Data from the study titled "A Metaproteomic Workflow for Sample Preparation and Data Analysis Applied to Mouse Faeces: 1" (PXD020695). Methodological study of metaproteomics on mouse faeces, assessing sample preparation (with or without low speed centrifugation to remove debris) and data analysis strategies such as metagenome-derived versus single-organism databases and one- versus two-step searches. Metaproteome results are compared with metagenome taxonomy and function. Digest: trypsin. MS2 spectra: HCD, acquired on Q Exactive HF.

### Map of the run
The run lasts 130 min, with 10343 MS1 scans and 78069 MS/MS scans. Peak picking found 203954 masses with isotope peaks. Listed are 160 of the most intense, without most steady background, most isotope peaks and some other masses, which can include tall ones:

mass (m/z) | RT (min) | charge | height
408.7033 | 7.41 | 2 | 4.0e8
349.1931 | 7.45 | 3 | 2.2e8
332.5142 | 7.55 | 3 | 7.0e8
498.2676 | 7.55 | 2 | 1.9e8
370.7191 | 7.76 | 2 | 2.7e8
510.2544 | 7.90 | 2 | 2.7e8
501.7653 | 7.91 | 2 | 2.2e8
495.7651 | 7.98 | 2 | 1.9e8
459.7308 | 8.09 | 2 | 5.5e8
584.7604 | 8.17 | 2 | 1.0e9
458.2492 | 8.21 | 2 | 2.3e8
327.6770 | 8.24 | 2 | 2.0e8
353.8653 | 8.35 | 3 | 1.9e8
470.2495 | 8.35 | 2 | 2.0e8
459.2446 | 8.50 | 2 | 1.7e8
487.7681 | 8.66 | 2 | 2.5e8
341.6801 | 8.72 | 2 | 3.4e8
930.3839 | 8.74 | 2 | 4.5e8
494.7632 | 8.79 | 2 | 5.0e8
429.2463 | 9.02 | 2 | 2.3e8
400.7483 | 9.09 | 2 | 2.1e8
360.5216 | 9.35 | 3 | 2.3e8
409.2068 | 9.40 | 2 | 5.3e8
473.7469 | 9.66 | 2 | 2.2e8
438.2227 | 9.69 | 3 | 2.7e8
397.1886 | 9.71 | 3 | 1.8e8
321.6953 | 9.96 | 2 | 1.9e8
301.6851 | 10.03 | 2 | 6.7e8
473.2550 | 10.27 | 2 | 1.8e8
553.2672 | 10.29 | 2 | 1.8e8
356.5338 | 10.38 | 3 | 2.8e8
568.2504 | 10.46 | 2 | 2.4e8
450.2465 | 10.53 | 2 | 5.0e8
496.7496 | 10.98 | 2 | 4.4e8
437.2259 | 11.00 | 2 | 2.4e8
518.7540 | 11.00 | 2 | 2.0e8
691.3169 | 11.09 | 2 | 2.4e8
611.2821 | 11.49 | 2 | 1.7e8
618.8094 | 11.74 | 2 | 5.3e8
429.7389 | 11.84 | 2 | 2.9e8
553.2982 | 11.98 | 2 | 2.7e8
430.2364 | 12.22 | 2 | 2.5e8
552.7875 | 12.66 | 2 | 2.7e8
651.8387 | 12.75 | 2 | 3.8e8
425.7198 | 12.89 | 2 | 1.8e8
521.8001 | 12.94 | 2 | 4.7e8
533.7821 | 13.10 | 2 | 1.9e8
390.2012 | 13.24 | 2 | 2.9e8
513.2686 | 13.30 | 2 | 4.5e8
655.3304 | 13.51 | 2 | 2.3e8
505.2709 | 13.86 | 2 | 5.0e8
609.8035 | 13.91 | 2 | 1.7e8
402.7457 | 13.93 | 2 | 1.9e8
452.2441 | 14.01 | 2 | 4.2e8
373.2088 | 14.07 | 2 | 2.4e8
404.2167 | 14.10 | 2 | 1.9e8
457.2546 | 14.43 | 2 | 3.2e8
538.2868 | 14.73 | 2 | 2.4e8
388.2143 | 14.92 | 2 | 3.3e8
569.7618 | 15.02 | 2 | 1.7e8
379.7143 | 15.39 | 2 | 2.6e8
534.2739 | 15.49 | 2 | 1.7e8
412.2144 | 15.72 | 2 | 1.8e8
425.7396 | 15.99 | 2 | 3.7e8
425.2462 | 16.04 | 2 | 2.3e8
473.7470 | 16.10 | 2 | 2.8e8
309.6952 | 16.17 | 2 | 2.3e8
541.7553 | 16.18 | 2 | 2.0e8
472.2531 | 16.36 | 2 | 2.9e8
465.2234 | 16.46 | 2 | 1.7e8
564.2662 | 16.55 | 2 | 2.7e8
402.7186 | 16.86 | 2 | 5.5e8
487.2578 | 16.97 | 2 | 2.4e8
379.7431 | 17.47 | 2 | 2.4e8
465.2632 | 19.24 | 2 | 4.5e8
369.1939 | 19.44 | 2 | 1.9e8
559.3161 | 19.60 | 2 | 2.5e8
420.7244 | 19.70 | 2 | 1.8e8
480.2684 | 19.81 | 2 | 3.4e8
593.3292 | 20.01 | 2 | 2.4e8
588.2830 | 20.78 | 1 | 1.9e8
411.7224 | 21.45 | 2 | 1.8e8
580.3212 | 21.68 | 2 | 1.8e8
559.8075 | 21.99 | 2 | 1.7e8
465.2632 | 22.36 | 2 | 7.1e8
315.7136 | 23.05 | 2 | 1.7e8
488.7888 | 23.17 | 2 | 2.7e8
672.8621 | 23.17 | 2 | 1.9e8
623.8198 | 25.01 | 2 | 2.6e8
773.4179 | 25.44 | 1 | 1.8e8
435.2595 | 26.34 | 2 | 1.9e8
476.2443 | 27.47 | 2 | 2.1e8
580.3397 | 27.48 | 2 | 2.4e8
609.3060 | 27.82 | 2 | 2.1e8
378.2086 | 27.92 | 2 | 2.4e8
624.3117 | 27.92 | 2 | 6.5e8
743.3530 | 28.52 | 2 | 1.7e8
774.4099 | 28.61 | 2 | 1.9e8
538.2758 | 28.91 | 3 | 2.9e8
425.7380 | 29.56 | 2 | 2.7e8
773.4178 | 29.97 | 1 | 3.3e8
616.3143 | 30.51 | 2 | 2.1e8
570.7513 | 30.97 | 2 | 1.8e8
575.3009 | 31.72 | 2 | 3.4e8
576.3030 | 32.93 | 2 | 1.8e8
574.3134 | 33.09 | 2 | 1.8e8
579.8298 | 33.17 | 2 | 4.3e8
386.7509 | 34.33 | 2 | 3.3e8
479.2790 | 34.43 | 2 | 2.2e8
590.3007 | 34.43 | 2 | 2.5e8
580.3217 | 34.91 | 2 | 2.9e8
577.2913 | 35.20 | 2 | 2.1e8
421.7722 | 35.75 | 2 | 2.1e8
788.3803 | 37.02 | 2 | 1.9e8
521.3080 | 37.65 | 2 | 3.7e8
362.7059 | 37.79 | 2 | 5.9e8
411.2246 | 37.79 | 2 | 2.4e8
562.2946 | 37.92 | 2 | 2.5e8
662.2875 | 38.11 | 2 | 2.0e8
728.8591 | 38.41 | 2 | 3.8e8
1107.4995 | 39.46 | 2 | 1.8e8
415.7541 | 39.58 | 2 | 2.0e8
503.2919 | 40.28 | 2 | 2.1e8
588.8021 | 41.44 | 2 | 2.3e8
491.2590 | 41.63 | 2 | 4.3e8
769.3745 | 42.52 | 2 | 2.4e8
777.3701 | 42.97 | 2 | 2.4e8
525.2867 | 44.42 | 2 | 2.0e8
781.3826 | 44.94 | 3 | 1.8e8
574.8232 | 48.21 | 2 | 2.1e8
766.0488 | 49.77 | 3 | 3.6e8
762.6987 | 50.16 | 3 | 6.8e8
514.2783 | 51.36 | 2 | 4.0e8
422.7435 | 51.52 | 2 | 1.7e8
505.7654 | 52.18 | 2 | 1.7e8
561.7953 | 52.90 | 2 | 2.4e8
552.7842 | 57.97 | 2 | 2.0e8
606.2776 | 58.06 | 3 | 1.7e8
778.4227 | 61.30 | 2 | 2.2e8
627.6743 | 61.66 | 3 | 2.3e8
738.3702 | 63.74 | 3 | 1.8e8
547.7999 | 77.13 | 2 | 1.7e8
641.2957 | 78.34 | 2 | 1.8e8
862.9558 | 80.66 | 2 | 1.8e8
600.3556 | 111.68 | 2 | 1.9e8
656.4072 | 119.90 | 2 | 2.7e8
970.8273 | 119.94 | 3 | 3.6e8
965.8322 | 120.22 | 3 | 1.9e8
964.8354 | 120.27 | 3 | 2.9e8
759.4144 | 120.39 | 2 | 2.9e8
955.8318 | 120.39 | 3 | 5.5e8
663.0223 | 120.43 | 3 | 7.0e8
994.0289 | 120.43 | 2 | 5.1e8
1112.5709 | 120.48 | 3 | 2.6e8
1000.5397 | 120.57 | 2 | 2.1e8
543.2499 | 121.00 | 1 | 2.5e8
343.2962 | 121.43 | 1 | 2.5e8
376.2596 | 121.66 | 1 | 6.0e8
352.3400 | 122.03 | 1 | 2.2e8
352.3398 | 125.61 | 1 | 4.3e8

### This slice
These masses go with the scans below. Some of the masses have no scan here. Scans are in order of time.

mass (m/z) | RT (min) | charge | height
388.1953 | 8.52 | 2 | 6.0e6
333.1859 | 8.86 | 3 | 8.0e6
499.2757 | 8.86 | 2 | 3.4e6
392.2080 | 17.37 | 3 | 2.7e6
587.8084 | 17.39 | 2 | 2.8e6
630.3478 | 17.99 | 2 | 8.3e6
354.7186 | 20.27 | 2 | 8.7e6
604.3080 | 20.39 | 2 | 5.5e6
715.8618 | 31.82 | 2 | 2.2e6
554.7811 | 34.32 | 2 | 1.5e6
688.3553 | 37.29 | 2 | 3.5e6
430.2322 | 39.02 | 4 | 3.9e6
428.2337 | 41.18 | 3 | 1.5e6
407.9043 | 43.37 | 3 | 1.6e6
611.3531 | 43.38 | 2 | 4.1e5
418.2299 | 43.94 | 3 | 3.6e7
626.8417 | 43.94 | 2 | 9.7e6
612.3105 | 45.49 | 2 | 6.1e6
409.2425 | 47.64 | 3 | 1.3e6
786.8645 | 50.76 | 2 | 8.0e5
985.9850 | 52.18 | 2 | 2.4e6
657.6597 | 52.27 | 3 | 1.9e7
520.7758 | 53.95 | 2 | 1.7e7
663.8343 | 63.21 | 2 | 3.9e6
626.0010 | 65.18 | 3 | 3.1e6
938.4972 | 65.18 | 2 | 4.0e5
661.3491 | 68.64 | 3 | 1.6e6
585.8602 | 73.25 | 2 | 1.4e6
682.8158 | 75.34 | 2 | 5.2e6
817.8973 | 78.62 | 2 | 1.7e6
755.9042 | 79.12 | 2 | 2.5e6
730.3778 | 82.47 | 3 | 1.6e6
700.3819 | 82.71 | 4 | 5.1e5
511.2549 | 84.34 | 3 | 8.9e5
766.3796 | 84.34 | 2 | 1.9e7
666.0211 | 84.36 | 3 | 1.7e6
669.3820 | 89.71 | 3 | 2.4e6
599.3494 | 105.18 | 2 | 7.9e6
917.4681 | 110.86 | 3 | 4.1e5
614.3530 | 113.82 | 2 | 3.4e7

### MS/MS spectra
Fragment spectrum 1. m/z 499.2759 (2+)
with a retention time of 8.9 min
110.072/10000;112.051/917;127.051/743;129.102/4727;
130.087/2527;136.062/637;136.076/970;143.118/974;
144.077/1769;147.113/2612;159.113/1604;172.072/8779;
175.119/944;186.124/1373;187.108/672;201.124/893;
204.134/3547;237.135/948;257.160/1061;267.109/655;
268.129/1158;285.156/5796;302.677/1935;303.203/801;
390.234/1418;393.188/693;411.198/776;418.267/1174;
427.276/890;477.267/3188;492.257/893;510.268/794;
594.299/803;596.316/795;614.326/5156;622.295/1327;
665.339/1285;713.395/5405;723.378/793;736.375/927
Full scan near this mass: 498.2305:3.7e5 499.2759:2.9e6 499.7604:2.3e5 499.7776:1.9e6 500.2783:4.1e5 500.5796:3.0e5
Ions assigned:
110.072,H immonium
172.072,b2
285.156,b3
713.395,y7
614.326,y6
129.102,y1-H2O
204.134,y2
477.267,y5
147.113,y1
130.087,y1-NH3
144.077,a2
390.234,y4
186.124,y2-H2O
268.129,b3-NH3
257.160,a3
237.135,VH internal
303.203,y3
596.316,y6-H2O
411.198,VHSS internal
187.108,y2-NH3
Peptide call: NGIVHSSVGK (firm, 99%)

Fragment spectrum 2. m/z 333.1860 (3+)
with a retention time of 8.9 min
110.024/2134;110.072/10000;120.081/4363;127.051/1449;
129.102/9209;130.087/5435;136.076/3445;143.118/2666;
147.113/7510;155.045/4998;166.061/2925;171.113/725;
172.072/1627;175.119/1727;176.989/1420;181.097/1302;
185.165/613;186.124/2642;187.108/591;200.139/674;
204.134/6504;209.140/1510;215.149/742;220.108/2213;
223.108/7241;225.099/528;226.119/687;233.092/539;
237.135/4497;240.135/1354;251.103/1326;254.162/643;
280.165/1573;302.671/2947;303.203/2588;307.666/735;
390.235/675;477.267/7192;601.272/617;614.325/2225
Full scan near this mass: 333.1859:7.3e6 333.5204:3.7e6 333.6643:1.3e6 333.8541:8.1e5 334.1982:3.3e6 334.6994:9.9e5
Same neutral mass as scan 1, in a different charge state and at about the same time. The peaks in common include that scan's b2, y1, y2, y3, y4, y5 and y6.
Ions assigned:
110.072,H immonium
129.102,y1-H2O
147.113,y1
477.267,y5
204.134,y2
130.087,y1-NH3
155.045,b2-NH3
237.135,VH internal
143.118,GI-CO internal
186.124,y2-H2O
303.203,y3
614.325,y6
172.072,b2
209.140,VH-CO internal
307.666,y6^2+
171.113,GI internal
390.235,y4
187.108,y2-NH3
225.099,HS internal
Peptide call: NGIVHSSVGK (firm, 99%)

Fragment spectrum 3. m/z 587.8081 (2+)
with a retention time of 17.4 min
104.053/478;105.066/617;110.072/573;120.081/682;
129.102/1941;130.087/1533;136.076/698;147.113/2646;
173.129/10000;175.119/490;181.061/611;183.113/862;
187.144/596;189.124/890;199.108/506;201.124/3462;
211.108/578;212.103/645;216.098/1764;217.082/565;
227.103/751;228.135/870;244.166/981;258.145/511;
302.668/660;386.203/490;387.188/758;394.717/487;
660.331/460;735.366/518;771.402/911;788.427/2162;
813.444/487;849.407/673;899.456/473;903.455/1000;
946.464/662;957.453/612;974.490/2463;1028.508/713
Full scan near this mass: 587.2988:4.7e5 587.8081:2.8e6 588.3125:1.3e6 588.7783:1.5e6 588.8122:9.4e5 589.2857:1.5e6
Ions assigned:
173.129,a2
201.124,b2
147.113,y1
974.490,y8
788.427,y6
129.102,y1-H2O
130.087,y1-NH3
903.455,y7
244.166,a3
771.402,b7
183.113,b2-H2O
387.188,b4
1028.508,b9
258.145,y2-H2O
386.203,b7^2+
394.717,y6^2+
899.456,b8
Peptide call: SLADLRDQEK (good, 95%)

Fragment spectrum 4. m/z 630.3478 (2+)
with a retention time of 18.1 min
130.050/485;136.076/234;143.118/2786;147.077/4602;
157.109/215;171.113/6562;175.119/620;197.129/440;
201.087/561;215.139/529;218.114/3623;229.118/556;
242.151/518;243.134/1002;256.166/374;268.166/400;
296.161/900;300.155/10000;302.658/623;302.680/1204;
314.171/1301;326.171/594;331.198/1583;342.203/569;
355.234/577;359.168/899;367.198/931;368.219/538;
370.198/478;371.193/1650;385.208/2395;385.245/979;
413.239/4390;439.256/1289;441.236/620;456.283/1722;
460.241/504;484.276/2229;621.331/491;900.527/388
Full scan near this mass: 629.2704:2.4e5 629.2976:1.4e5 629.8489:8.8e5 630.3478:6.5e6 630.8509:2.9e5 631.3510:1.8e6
Ions assigned: no assignments
Peptide call: no confident match

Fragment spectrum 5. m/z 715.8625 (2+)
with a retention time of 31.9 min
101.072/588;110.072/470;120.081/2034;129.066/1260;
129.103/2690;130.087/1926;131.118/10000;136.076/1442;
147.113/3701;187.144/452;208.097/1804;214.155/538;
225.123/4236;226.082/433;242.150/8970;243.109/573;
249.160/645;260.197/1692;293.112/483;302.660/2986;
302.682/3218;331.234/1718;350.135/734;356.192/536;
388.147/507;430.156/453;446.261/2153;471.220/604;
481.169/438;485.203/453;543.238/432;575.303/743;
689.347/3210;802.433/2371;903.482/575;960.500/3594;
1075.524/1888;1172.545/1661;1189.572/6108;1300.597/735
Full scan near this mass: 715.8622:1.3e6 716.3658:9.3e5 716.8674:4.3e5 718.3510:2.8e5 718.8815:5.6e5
Ions assigned:
242.150,b2
1189.572,y11
225.123,b2-NH3
147.113,y1
960.500,y9
689.347,y6
129.103,y1-H2O
802.433,y7
446.261,y4
130.087,y1-NH3
1075.524,y10
331.234,y3
260.197,y2
1172.545,y11-NH3
575.303,y5
1300.597,y12-NH3
471.220,b4
101.072,Q immonium
903.482,y8
243.109,QN internal
214.155,a2
356.192,b3
388.147,NDGT internal
430.156,NEDA internal
Peptide call: LQNDGTLNEDALK (firm, 99%)

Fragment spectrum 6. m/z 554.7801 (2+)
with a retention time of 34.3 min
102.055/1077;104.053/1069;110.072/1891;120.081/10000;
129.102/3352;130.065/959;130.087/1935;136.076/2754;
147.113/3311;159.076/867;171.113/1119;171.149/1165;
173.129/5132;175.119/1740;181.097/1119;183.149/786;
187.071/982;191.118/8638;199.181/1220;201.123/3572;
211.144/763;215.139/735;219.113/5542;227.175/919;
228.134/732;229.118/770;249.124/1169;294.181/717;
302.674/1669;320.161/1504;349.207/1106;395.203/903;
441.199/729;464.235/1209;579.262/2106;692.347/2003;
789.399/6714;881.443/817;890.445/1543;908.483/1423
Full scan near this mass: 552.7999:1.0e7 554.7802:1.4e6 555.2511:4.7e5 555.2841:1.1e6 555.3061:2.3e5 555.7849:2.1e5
Ions assigned:
120.081,F immonium
191.118,a2
789.399,y7
219.113,b2
201.123,LD-CO internal
129.102,y1-H2O
147.113,y1
579.262,y5
692.347,y6
130.087,y1-NH3
890.445,y8
320.161,b3
464.235,y4
249.124,FT internal
349.207,y3
395.203,y7^2+
183.149,PL-CO internal
229.118,LD internal
211.144,PL internal
441.199,PLDD internal
Peptide call: AFTPLDDTTK (firm, 99%)

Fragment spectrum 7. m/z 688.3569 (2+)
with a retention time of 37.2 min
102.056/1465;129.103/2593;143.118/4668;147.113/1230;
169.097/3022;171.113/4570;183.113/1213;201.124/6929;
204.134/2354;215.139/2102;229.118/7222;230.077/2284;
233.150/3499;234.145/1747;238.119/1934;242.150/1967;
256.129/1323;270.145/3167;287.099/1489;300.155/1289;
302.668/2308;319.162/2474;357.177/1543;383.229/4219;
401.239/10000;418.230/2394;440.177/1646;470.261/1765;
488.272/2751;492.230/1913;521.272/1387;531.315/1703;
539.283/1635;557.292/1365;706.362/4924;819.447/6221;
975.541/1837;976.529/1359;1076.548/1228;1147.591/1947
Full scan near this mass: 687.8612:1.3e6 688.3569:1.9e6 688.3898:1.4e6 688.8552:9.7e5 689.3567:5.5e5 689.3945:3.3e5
Ions assigned:
819.447,y7
706.362,y6
488.272,y9^2+
129.103,a2
492.230,y4
975.541,y9
234.145,y2
440.177,b5-H2O
102.056,E immonium
147.113,y1
Peptide call: VGN[Deamidated]EGVITIEESK (fair, 75%); or VGNEGVITIEESK at M+1 (speculative, 10%)
Either deamidation, or the instrument picked a heavier isotope.

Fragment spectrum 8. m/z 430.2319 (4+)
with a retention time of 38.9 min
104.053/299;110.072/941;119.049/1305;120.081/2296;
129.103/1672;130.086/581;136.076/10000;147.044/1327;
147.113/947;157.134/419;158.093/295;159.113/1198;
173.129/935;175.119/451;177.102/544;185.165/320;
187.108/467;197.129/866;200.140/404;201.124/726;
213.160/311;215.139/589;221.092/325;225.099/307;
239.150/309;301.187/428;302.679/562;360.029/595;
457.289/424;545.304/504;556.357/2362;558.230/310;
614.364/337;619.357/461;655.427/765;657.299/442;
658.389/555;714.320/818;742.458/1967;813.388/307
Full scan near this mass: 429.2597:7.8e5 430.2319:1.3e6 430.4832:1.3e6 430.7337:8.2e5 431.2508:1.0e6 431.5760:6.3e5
Ions assigned:
136.076,Y immonium
556.357,y5
120.081,F immonium
742.458,y7
129.103,y1-H2O
147.113,y1
110.072,H immonium
655.427,y6
130.086,y1-NH3
187.108,y2-NH3
301.187,y3
457.289,y4
221.092,b2
225.099,SH internal
Peptide call: YGFSHEVGVSVVRPGK (good, 90%)

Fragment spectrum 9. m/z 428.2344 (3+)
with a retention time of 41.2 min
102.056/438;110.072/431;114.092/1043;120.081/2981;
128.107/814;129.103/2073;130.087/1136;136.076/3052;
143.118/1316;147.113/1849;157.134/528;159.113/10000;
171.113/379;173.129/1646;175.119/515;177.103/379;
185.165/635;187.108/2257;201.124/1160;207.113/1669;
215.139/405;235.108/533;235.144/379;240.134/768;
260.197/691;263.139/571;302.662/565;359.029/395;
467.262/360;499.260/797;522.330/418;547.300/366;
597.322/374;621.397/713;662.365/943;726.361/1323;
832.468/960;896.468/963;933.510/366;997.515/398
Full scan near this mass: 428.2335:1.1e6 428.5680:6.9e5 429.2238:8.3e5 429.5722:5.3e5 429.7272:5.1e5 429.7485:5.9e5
Ions assigned:
159.113,a2
120.081,F immonium
187.108,b2
129.103,y1-H2O
147.113,y1
173.129,VT-CO internal
201.124,VT internal
130.087,y1-NH3
896.468,y7
832.468,y7-CH4SO
499.260,y8^2+
997.515,y8
597.322,y4
933.510,y8-CH4SO
467.262,y8-CH4SO^2+
Peptide call: SVVTGVE[Methyl]M[Oxidation]FRK (speculative, 25%)

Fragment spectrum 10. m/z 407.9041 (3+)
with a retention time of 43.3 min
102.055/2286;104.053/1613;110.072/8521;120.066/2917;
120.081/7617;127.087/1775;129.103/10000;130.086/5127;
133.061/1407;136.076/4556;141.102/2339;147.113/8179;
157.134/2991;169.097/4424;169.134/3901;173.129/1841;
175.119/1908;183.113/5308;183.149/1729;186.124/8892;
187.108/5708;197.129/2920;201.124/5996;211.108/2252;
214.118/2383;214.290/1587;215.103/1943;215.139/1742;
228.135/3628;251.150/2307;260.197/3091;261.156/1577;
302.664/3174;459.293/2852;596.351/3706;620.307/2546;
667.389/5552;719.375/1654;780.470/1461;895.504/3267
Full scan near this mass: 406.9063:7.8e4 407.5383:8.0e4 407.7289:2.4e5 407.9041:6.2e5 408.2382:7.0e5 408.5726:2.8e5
Ions assigned:
129.103,y1-H2O
110.072,H immonium
147.113,y1
667.389,y6
130.086,y1-NH3
596.351,y5
228.135,b2
895.504,y8
260.197,y2
459.293,y4
211.108,b2-NH3
780.470,y7
Peptide call: LNVDIAHAQLK (firm, 99%)

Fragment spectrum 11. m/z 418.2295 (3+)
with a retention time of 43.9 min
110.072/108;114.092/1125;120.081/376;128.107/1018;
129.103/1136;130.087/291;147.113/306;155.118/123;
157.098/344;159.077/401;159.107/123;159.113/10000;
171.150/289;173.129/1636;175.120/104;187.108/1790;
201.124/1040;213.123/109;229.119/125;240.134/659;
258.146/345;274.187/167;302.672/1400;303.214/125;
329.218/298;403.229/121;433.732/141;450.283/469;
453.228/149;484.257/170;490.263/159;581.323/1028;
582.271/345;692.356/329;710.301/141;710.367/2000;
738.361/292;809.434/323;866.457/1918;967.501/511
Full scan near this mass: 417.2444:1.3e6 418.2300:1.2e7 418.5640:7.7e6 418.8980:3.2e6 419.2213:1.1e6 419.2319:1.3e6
Ions assigned:
159.113,a2
710.367,y5
866.457,y7
187.108,b2
173.129,VT-CO internal
129.103,y1-H2O
201.124,VT internal
581.323,y4
240.134,VTG-H2O internal
967.501,y8
450.283,y3
159.077,TG internal
120.081,F immonium
258.146,VTG internal
157.098,GV internal
692.356,y5-H2O
809.434,y6
147.113,y1
130.087,y1-NH3
484.257,y8^2+
433.732,y7^2+
229.119,VE internal
303.214,y2
Peptide call: SVVTGVEMFRK (firm, 99%)

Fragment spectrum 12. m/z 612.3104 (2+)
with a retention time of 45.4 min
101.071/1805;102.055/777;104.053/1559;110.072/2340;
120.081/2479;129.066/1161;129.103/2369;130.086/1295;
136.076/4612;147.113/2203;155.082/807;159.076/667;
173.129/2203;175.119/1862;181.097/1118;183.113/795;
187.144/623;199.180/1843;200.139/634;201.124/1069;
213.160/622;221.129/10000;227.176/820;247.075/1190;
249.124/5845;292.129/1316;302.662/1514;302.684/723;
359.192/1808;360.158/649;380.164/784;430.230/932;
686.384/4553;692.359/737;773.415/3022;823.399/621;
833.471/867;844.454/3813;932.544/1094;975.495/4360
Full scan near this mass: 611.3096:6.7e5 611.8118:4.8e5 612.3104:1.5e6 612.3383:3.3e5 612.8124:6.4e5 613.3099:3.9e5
Ions assigned: no assignments
Peptide call: no peptide assigned

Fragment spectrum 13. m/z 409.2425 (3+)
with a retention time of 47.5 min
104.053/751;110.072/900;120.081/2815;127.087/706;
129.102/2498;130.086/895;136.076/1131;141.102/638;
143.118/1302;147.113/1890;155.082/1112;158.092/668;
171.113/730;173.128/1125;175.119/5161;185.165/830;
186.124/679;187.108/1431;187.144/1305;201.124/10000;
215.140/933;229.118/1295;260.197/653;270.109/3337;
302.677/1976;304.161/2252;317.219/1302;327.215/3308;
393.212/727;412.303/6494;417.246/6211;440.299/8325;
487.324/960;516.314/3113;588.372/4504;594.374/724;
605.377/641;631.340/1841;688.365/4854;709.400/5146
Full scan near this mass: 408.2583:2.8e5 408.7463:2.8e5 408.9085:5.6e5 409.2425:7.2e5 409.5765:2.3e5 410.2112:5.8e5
Ions assigned:
440.299,b4
412.303,a4
417.246,y3
175.119,y1
709.400,b7
688.365,y6
270.109,PGD internal
327.215,b3
516.314,y4
304.161,y2
631.340,y5
143.118,LG-CO internal
155.082,PG internal
171.113,LG internal
393.212,y7^2+
594.374,b6
127.087,b2-NH3^2+
158.092,y1-NH3
Peptide call: RLGLPGDVIER at M+1 (firm, 99%)

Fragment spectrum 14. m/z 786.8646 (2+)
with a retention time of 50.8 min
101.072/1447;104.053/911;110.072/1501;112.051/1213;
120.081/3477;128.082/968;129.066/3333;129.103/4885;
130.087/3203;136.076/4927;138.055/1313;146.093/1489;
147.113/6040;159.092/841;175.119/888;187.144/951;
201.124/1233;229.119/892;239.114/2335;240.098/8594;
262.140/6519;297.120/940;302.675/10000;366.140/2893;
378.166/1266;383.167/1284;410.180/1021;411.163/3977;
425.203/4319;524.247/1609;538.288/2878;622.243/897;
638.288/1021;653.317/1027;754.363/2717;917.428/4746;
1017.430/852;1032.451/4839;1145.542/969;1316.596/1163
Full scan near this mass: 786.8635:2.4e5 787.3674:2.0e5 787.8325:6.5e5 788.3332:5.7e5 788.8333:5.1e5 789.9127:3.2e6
Ions assigned:
240.098,b2-NH3
262.140,y2
147.113,y1
136.076,Y immonium
129.103,y1-H2O
1032.451,y8
917.428,y7
425.203,y3
411.163,b4-NH3
130.087,y1-NH3
538.288,y4
754.363,y6
239.114,b2-H2O
524.247,b5-NH3
101.072,a1
201.124,LD-CO internal
1316.596,y11
653.317,y5
638.288,b6-H2O
410.180,b4-H2O
1145.542,y9
297.120,b3-NH3
229.119,LD internal
1017.430,b9-H2O
Peptide call: QQGNLDYTDLYDK (firm, 99%)

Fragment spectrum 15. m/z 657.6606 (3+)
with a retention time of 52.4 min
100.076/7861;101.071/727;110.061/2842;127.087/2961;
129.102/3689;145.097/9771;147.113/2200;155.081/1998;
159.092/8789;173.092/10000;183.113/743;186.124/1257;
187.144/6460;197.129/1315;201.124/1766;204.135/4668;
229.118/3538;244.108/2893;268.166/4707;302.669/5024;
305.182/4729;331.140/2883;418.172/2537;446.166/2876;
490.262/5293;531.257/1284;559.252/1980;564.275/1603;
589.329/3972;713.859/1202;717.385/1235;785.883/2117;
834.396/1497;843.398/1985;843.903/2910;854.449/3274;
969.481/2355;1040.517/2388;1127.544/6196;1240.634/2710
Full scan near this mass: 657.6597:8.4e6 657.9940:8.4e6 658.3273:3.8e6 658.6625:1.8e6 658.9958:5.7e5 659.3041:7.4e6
Ions assigned:
173.092,b2
145.097,a2
159.092,W immonium
1127.544,y11
490.262,y5
305.182,y3
268.166,b3-H2O
204.135,y2
589.329,y6
129.102,y1-H2O
229.118,ID internal
854.449,y8
843.903,y16^2+ iso1
244.108,GW internal
331.140,SGW internal
446.166,DSGW internal
1240.634,y12
1040.517,y10
969.481,y9
147.113,y1
785.883,y15^2+
155.081,b2-H2O
843.398,y16^2+
201.124,LS internal
564.275,y11^2+
834.396,y16-H2O^2+
186.124,y2-H2O
717.385,y7
713.859,y13^2+
183.113,LS-H2O internal
101.071,Q immonium
Peptide call: ATIDSGWLSADHQVGQTGK (firm, 99%)

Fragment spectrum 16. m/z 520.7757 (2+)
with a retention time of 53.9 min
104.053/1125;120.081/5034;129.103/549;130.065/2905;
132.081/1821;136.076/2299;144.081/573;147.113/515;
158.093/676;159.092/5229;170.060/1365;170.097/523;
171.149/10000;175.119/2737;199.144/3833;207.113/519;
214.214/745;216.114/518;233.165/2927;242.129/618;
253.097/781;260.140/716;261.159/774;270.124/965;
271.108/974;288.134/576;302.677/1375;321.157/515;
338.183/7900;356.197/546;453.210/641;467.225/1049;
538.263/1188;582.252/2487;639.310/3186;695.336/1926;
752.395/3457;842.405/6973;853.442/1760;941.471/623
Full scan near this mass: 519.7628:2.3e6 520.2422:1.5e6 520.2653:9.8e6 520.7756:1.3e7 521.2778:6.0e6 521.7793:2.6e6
Ions assigned:
171.149,a2
338.183,y2
842.405,y6
120.081,F immonium
199.144,b2
233.165,FL-CO internal
175.119,y1
582.252,y4
136.076,Y immonium
695.336,y5
261.159,FL internal
158.093,y1-NH3
453.210,y3
941.471,y7
321.157,y2-NH3
Peptide call: VVFLEN[Deamidated]YR (firm, 99%)

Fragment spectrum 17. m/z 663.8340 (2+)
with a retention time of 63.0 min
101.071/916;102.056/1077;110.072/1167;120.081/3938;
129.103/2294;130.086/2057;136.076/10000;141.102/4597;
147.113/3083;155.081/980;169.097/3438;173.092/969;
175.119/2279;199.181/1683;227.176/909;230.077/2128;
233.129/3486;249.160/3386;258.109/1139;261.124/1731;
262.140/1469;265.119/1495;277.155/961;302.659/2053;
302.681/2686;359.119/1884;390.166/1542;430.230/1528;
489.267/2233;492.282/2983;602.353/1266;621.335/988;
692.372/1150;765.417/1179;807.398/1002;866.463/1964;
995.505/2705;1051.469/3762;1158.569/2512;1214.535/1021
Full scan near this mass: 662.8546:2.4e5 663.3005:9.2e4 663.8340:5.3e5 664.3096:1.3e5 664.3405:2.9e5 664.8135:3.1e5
Ions assigned:
136.076,Y immonium
141.102,a2
233.129,PY-CO internal
169.097,b2
249.160,YL-CO internal
147.113,y1
995.505,y9
1158.569,y10
129.103,y1-H2O
489.267,y5
130.086,y1-NH3
866.463,y8
261.124,PY internal
390.166,PYE internal
265.119,TY internal
262.140,y2
602.353,y6
765.417,y7
102.056,E immonium
277.155,YL internal
Peptide call: APYETYLGGLDK (firm, 99%)

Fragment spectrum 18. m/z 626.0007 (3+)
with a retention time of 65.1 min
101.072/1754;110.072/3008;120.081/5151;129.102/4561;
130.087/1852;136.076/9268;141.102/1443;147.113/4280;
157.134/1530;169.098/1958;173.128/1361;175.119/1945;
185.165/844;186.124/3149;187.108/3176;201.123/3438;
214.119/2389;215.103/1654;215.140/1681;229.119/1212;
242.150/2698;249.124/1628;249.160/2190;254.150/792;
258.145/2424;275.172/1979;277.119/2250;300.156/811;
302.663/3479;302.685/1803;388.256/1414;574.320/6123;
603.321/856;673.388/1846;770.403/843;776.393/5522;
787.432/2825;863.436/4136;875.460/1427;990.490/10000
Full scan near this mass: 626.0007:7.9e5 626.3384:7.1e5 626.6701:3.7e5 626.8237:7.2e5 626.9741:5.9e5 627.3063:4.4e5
Ions assigned:
990.490,b8
136.076,Y immonium
574.320,y5
776.393,b6
129.102,y1-H2O
147.113,y1
201.123,DI-CO internal
187.108,DV-CO internal
186.124,VN-CO internal
787.432,y7
242.150,IQ internal
258.145,y2-NH3
214.119,VN internal
249.160,a2
275.172,y2
130.087,y1-NH3
673.388,y6
101.072,Q immonium
215.103,DV internal
875.460,b7
388.256,y3
229.119,DI internal
770.403,y7-NH3
300.156,GEI internal
Peptide call: YIRDIDVDVNVGEIQK (firm, 99%)

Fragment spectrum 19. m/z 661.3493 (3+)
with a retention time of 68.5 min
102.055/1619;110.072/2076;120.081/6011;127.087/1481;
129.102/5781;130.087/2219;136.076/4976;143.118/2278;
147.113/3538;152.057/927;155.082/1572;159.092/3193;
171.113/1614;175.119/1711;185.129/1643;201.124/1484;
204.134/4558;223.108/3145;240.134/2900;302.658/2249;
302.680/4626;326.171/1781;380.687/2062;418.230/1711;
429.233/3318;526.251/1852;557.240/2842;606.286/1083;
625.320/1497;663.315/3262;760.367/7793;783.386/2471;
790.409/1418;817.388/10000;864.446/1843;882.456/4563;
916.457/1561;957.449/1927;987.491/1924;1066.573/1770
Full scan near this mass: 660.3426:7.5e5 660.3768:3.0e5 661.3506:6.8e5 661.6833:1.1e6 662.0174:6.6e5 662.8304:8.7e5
Ions assigned:
817.388,y9
760.367,y8
129.102,y1-H2O
882.456,b8
204.134,y2
147.113,y1
663.315,y7
240.134,b2-H2O
557.240,PGGMVD internal
783.386,b7
143.118,VA-CO internal
130.087,y1-NH3
380.687,y8^2+
987.491,y11
526.251,PEVAE internal
864.446,b8-H2O
326.171,PEV internal
1066.573,b10
418.230,y4
185.129,IA internal
102.055,a1
171.113,VA internal
155.082,GP internal
916.457,y10
625.320,PEVAEV internal
127.087,GP-CO internal
606.286,y6
Peptide call: EKPEVAEVIAVGPGGMVDGK (firm, 99%)

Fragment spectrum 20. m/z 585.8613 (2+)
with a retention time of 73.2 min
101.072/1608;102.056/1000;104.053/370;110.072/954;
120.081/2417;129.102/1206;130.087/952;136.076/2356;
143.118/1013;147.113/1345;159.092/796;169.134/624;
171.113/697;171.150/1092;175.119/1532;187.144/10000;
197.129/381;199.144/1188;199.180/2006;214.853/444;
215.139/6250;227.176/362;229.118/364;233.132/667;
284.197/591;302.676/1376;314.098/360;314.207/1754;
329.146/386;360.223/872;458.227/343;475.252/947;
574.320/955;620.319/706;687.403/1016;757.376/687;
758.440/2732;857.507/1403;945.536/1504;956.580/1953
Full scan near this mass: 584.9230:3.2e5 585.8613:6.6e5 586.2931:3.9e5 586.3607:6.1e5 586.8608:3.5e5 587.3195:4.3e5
Ions assigned: no assignments
Peptide call: unidentified

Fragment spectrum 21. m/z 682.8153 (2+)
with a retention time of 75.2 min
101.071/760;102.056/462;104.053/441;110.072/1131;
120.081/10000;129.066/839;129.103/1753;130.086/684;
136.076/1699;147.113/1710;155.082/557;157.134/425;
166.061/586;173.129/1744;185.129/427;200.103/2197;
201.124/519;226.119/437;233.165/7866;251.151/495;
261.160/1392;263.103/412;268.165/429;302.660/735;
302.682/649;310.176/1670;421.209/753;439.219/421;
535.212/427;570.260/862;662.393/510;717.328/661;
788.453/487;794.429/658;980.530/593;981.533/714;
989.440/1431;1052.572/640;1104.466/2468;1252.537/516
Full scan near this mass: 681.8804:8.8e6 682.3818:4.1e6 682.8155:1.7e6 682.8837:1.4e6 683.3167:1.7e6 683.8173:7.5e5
Ions assigned:
120.081,F immonium
233.165,a2
1104.466,y9
129.103,y1-H2O
147.113,y1
136.076,Y immonium
310.176,y2
989.440,y8
261.160,b2
570.260,y4
101.071,Q immonium
421.209,y3-H2O
130.086,y1-NH3
717.328,y5
102.056,E immonium
104.053,M immonium
439.219,y3
263.103,FD internal
Peptide call: LFDGSQFMEYK (firm, 99%)

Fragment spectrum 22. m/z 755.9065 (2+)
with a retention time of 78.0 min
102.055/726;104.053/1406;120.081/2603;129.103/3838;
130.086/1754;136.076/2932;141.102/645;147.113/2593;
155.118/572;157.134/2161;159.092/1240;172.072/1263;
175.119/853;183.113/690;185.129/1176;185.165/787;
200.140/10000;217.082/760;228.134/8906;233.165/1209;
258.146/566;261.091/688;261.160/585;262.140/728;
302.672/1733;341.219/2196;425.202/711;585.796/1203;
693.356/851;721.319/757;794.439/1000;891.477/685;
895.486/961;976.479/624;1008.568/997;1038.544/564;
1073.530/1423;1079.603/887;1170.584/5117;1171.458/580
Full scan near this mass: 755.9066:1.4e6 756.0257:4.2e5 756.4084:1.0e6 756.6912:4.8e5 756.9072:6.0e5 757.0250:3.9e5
Ions assigned:
200.140,a2
228.134,b2
1170.584,y11
129.103,y1-H2O
147.113,y1
341.219,b3
157.134,AI-CO internal
130.086,y1-NH3
1073.530,y10
104.053,M immonium
585.796,y11^2+
185.129,AI internal
721.319,y6
102.055,E immonium
261.091,ME internal
976.479,y9
258.146,y2-H2O
Peptide call: NIIPPAAIQDAMEK (good, 90%)

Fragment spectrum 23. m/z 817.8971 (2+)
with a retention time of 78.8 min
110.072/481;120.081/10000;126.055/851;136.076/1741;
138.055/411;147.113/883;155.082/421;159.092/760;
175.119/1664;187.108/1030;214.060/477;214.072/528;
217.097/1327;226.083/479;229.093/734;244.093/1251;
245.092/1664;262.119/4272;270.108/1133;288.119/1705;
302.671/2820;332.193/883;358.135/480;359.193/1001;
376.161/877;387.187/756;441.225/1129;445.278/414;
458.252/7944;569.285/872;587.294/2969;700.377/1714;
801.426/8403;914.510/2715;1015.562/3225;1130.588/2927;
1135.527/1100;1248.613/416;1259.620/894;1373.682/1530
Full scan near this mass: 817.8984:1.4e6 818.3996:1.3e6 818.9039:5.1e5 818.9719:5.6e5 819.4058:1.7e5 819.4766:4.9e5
Ions assigned:
120.081,F immonium
801.426,y6
458.252,y3
262.119,b2
1015.562,y8
587.294,y4
1130.588,y9
914.510,y7
700.377,y5
175.119,y1
245.092,b2-NH3
1373.682,y11
244.093,NE internal
441.225,y3-NH3
1259.620,y10
376.161,b3
569.285,y4-H2O
159.092,W immonium
229.093,NN internal
358.135,NNE internal
226.083,NE-H2O internal
Peptide call: FNNEDTITIEPWR (firm, 99%)

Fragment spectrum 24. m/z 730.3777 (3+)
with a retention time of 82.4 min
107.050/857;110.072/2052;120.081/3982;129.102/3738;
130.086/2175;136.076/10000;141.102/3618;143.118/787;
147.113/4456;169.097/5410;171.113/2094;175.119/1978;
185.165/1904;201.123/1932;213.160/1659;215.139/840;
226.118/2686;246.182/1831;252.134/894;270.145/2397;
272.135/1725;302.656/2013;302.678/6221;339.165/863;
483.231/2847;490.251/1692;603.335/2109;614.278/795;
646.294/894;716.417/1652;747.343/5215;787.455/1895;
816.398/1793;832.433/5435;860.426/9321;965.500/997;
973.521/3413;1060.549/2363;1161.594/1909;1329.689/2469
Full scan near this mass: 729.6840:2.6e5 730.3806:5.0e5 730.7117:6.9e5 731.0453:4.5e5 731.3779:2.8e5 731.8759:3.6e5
Ions assigned:
136.076,Y immonium
860.426,b7
832.433,a7
169.097,PA internal
747.343,b6
147.113,y1
129.102,y1-H2O
141.102,PA-CO internal
973.521,y9
483.231,b4
1329.689,y13
270.145,PAT internal
1060.549,y10
130.086,y1-NH3
603.335,y5
1161.594,y11
787.455,y7
246.182,y2
272.135,b2
490.251,y4
716.417,y6
252.134,PAT-H2O internal
646.294,b5
215.139,TI internal
Peptide call: RDPNYTIPATSGEALLDEVK (firm, 99%)

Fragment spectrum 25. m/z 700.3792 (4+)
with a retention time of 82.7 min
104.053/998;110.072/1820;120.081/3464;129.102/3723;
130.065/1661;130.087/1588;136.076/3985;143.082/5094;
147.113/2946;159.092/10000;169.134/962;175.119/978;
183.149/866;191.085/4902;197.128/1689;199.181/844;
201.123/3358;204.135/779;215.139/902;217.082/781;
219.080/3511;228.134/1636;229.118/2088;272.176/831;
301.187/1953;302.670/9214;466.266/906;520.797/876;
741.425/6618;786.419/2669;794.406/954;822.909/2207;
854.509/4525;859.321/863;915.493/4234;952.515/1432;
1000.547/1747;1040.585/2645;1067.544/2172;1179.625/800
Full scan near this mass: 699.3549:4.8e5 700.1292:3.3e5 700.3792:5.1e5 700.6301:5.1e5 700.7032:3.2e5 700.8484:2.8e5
Ions assigned:
159.092,W immonium
741.425,b7
854.509,b8
129.102,y1-H2O
147.113,y1
1040.585,b9
822.909,y16^2+
130.087,y1-NH3
520.797,b9^2+
Peptide call: RLVTGVDIWLNTPTRPLEASGTSGEK at M+1 (tentative, 60%)

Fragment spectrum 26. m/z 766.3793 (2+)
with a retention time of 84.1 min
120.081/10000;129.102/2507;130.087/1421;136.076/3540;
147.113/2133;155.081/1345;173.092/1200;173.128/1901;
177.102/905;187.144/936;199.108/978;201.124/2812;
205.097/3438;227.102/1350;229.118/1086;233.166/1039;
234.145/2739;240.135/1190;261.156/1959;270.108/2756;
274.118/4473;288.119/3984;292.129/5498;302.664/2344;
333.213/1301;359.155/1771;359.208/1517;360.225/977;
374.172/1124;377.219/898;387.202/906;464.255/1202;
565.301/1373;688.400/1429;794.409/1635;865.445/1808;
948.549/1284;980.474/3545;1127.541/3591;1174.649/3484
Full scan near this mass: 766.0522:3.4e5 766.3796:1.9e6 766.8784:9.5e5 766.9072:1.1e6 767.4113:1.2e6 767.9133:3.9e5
Ions assigned:
120.081,F immonium
292.129,b3
274.118,b3-H2O
288.119,DAT internal
1127.541,y10
980.474,y9
205.097,b2
201.124,y2-NH3
270.108,DAT-H2O internal
129.102,y1-H2O
147.113,y1
865.445,y8
794.409,y7
130.087,y1-NH3
565.301,y5
155.081,AT-H2O internal
464.255,y4
173.092,AT internal
387.202,b4-H2O
177.102,a2
Peptide call: FGSLFDATQTM[Oxidation]VAK (firm, 99%)

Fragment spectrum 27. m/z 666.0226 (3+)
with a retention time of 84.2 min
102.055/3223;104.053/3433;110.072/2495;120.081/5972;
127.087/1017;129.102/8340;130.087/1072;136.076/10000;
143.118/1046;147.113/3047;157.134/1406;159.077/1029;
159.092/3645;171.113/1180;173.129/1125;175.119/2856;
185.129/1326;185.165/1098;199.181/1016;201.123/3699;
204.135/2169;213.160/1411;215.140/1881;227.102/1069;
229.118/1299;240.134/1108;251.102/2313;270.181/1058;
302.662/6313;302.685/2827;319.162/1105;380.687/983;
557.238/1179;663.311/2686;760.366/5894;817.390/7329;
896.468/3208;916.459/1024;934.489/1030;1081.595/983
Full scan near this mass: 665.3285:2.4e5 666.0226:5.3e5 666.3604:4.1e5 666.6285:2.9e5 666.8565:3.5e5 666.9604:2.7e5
Ions assigned:
129.102,y1-H2O
817.390,y9
760.366,y8
104.053,M immonium
102.055,a1
896.468,b8
147.113,y1
663.311,y7
204.135,y2
557.238,PGGMVD internal
240.134,b2-H2O
319.162,y3
130.087,y1-NH3
916.459,y10
380.687,y8^2+
Peptide call: EKPE[Methyl]VAEVIAVGPGGMVDGK (speculative, 20%); or EKPEVAE[Methyl]VIAVGPGGMVDGK (speculative, 20%)
The site of the modification is ambiguous.

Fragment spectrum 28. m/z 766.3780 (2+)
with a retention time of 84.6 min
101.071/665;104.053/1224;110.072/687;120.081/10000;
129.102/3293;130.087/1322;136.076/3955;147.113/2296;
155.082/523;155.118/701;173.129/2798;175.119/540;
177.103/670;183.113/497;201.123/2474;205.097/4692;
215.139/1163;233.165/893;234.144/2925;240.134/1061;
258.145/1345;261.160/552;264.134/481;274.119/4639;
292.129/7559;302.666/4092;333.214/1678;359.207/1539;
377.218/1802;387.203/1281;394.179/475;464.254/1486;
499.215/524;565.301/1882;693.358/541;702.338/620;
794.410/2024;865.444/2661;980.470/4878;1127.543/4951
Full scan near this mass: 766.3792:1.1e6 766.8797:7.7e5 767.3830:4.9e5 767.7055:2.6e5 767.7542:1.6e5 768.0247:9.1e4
Same precursor as scan 26. Shared peaks include scan 26's b3, y1, y4, y5, y7, y8, y9 and y10.
Ions assigned:
120.081,F immonium
292.129,b3
1127.543,y10
980.470,y9
205.097,b2
274.119,b3-H2O
129.102,y1-H2O
865.444,y8
201.123,y2-NH3
147.113,y1
794.410,y7
565.301,y5
464.254,y4
258.145,GSL internal
130.087,y1-NH3
387.203,b4-H2O
104.053,M immonium
240.134,GSL-H2O internal
233.165,LF-CO internal
177.103,a2
101.071,Q immonium
261.160,LF internal
693.358,y6
264.134,a3
Peptide call: FGSLFDATQTM[Oxidation]VAK (firm, 99%)

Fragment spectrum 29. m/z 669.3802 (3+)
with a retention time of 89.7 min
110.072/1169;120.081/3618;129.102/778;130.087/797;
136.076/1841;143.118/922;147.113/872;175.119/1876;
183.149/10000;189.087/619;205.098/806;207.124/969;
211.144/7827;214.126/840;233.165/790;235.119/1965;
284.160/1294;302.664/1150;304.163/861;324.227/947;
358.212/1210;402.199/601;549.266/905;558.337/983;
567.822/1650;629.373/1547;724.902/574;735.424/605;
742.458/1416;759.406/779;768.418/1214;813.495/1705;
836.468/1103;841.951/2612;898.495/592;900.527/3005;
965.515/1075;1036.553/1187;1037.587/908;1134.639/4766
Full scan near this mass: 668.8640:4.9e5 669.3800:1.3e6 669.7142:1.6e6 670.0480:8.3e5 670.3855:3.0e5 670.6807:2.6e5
Ions assigned:
183.149,a2
211.144,b2
1134.639,y11
120.081,F immonium
841.951,y17^2+
175.119,y1
813.495,y8
567.822,y11^2+
629.373,y6
742.458,y7
768.418,y16^2+
358.212,PIF internal
110.072,H immonium
324.227,b3
1037.587,y10
759.406,b8
898.495,y18^2+
724.902,b15^2+
Peptide call: LPIFSGSGLPH[Oxidation]AALAAQIAR (speculative, 25%)

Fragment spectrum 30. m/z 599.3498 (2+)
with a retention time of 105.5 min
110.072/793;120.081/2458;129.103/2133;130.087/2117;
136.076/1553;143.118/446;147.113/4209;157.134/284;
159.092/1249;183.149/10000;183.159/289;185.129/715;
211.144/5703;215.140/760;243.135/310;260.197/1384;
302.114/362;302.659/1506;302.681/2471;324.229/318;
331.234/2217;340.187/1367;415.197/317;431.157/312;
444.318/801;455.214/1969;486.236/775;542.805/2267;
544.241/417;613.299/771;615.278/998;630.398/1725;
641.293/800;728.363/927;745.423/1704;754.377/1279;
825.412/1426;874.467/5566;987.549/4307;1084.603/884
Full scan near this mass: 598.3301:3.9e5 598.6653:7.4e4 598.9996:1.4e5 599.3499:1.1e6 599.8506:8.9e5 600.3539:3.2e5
Ions assigned:
183.149,a2
211.144,b2
874.467,y7
987.549,y8
147.113,y1
542.805,y9^2+
331.234,y3
129.103,y1-H2O
130.087,y1-NH3
455.214,PLED internal
630.398,y5
745.423,y6
260.197,y2
340.187,PLE internal
754.377,b6
159.092,W immonium
1084.603,y9
444.318,y4
641.293,PLEDW internal
486.236,DWIA internal
215.140,LE-CO internal
185.129,IA internal
544.241,LEDW internal
302.114,DW internal
324.229,b3
415.197,DWI internal
431.157,EDW internal
243.135,LE internal
157.134,IA-CO internal
Peptide call: LPLEDWIAIK (firm, 99%)

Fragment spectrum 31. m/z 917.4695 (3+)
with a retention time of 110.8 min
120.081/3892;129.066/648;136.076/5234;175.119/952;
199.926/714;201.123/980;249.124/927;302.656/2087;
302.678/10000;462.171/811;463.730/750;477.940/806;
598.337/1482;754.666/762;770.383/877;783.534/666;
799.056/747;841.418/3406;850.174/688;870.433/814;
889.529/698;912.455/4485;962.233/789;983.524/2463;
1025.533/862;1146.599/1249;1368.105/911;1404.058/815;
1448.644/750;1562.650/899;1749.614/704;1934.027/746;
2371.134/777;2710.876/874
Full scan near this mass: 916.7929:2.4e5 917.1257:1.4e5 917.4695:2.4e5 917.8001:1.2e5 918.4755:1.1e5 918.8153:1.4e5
Ions assigned:
136.076,Y immonium
912.455,y8
120.081,F immonium
841.418,y7
983.524,b9
598.337,y4
1146.599,b10
175.119,y1
249.124,TF internal
770.383,y6
1025.533,y9
870.433,b8
129.066,AG internal
Peptide call: LIDREGEGIYTNTFNIAAGDLYFR at M+2 (good, 85%)

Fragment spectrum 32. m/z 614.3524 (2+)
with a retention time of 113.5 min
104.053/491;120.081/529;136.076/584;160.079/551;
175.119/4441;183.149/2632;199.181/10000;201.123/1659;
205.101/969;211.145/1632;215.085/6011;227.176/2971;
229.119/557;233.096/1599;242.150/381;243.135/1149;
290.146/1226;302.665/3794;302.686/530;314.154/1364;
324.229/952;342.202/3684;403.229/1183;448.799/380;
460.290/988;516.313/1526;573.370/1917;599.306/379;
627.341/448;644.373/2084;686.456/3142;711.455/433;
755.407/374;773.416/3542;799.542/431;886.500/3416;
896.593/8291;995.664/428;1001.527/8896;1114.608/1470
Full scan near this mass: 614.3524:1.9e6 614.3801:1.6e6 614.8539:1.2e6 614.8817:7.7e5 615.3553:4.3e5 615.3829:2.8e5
Ions assigned:
199.181,a2
1001.527,y8
175.119,y1
342.202,b3
773.416,y6
886.500,y7
227.176,b2
644.373,y5
201.123,LD-CO internal
516.313,y4
1114.608,y9
290.146,y2
403.229,y3
243.135,IE internal
229.119,LD internal
627.341,y5-NH3
242.150,QL internal
755.407,y6-H2O
Peptide call: ILDIEQLLDR (fair, 75%)

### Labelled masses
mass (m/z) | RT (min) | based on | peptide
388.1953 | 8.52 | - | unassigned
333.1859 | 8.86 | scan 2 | NGIVHSSVGK
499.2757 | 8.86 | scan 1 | NGIVHSSVGK
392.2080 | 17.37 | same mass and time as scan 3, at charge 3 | SLADLRDQEK
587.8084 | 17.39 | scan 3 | SLADLRDQEK
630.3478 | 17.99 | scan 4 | unassigned
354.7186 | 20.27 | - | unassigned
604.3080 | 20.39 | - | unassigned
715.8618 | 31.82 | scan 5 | LQNDGTLNEDALK
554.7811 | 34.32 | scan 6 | AFTPLDDTTK
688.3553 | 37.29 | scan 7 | VGN[Deamidated]EGVITIEESK (uncertain)
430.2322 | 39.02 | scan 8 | YGFSHEVGVSVVRPGK
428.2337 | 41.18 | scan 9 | SVVTGVE[Methyl]M[Oxidation]FRK (only a guess)
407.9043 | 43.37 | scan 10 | LNVDIAHAQLK
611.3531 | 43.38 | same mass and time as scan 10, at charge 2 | LNVDIAHAQLK
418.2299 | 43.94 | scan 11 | SVVTGVEMFRK
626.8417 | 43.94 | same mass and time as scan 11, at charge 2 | SVVTGVEMFRK
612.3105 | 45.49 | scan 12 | unassigned
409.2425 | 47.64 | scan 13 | RLGLPGDVIER at M+1
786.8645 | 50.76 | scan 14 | QQGNLDYTDLYDK
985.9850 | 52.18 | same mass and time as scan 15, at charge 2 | ATIDSGWLSADHQVGQTGK
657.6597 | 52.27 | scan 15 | ATIDSGWLSADHQVGQTGK
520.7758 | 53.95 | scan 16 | VVFLEN[Deamidated]YR
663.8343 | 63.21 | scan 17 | APYETYLGGLDK
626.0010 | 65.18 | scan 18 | YIRDIDVDVNVGEIQK
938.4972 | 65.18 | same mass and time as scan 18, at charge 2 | YIRDIDVDVNVGEIQK
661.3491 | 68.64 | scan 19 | EKPEVAEVIAVGPGGMVDGK
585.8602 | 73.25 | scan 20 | unassigned
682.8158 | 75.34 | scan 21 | LFDGSQFMEYK
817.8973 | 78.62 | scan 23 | FNNEDTITIEPWR
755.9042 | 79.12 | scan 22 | NIIPPAAIQDAMEK
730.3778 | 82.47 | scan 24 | RDPNYTIPATSGEALLDEVK
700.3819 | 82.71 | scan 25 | RLVTGVDIWLNTPTRPLEASGTSGEK at M+1 (uncertain)
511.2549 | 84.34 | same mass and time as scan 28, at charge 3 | FGSLFDATQTM[Oxidation]VAK
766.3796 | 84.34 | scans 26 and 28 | FGSLFDATQTM[Oxidation]VAK
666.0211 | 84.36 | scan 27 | EKPE[Methyl]VAEVIAVGPGGMVDGK (only a guess)
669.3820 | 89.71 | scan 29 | LPIFSGSGLPH[Oxidation]AALAAQIAR (only a guess)
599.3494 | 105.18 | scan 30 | LPLEDWIAIK
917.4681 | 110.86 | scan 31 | LIDREGEGIYTNTFNIAAGDLYFR at M+2
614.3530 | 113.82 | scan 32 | ILDIEQLLDR (uncertain)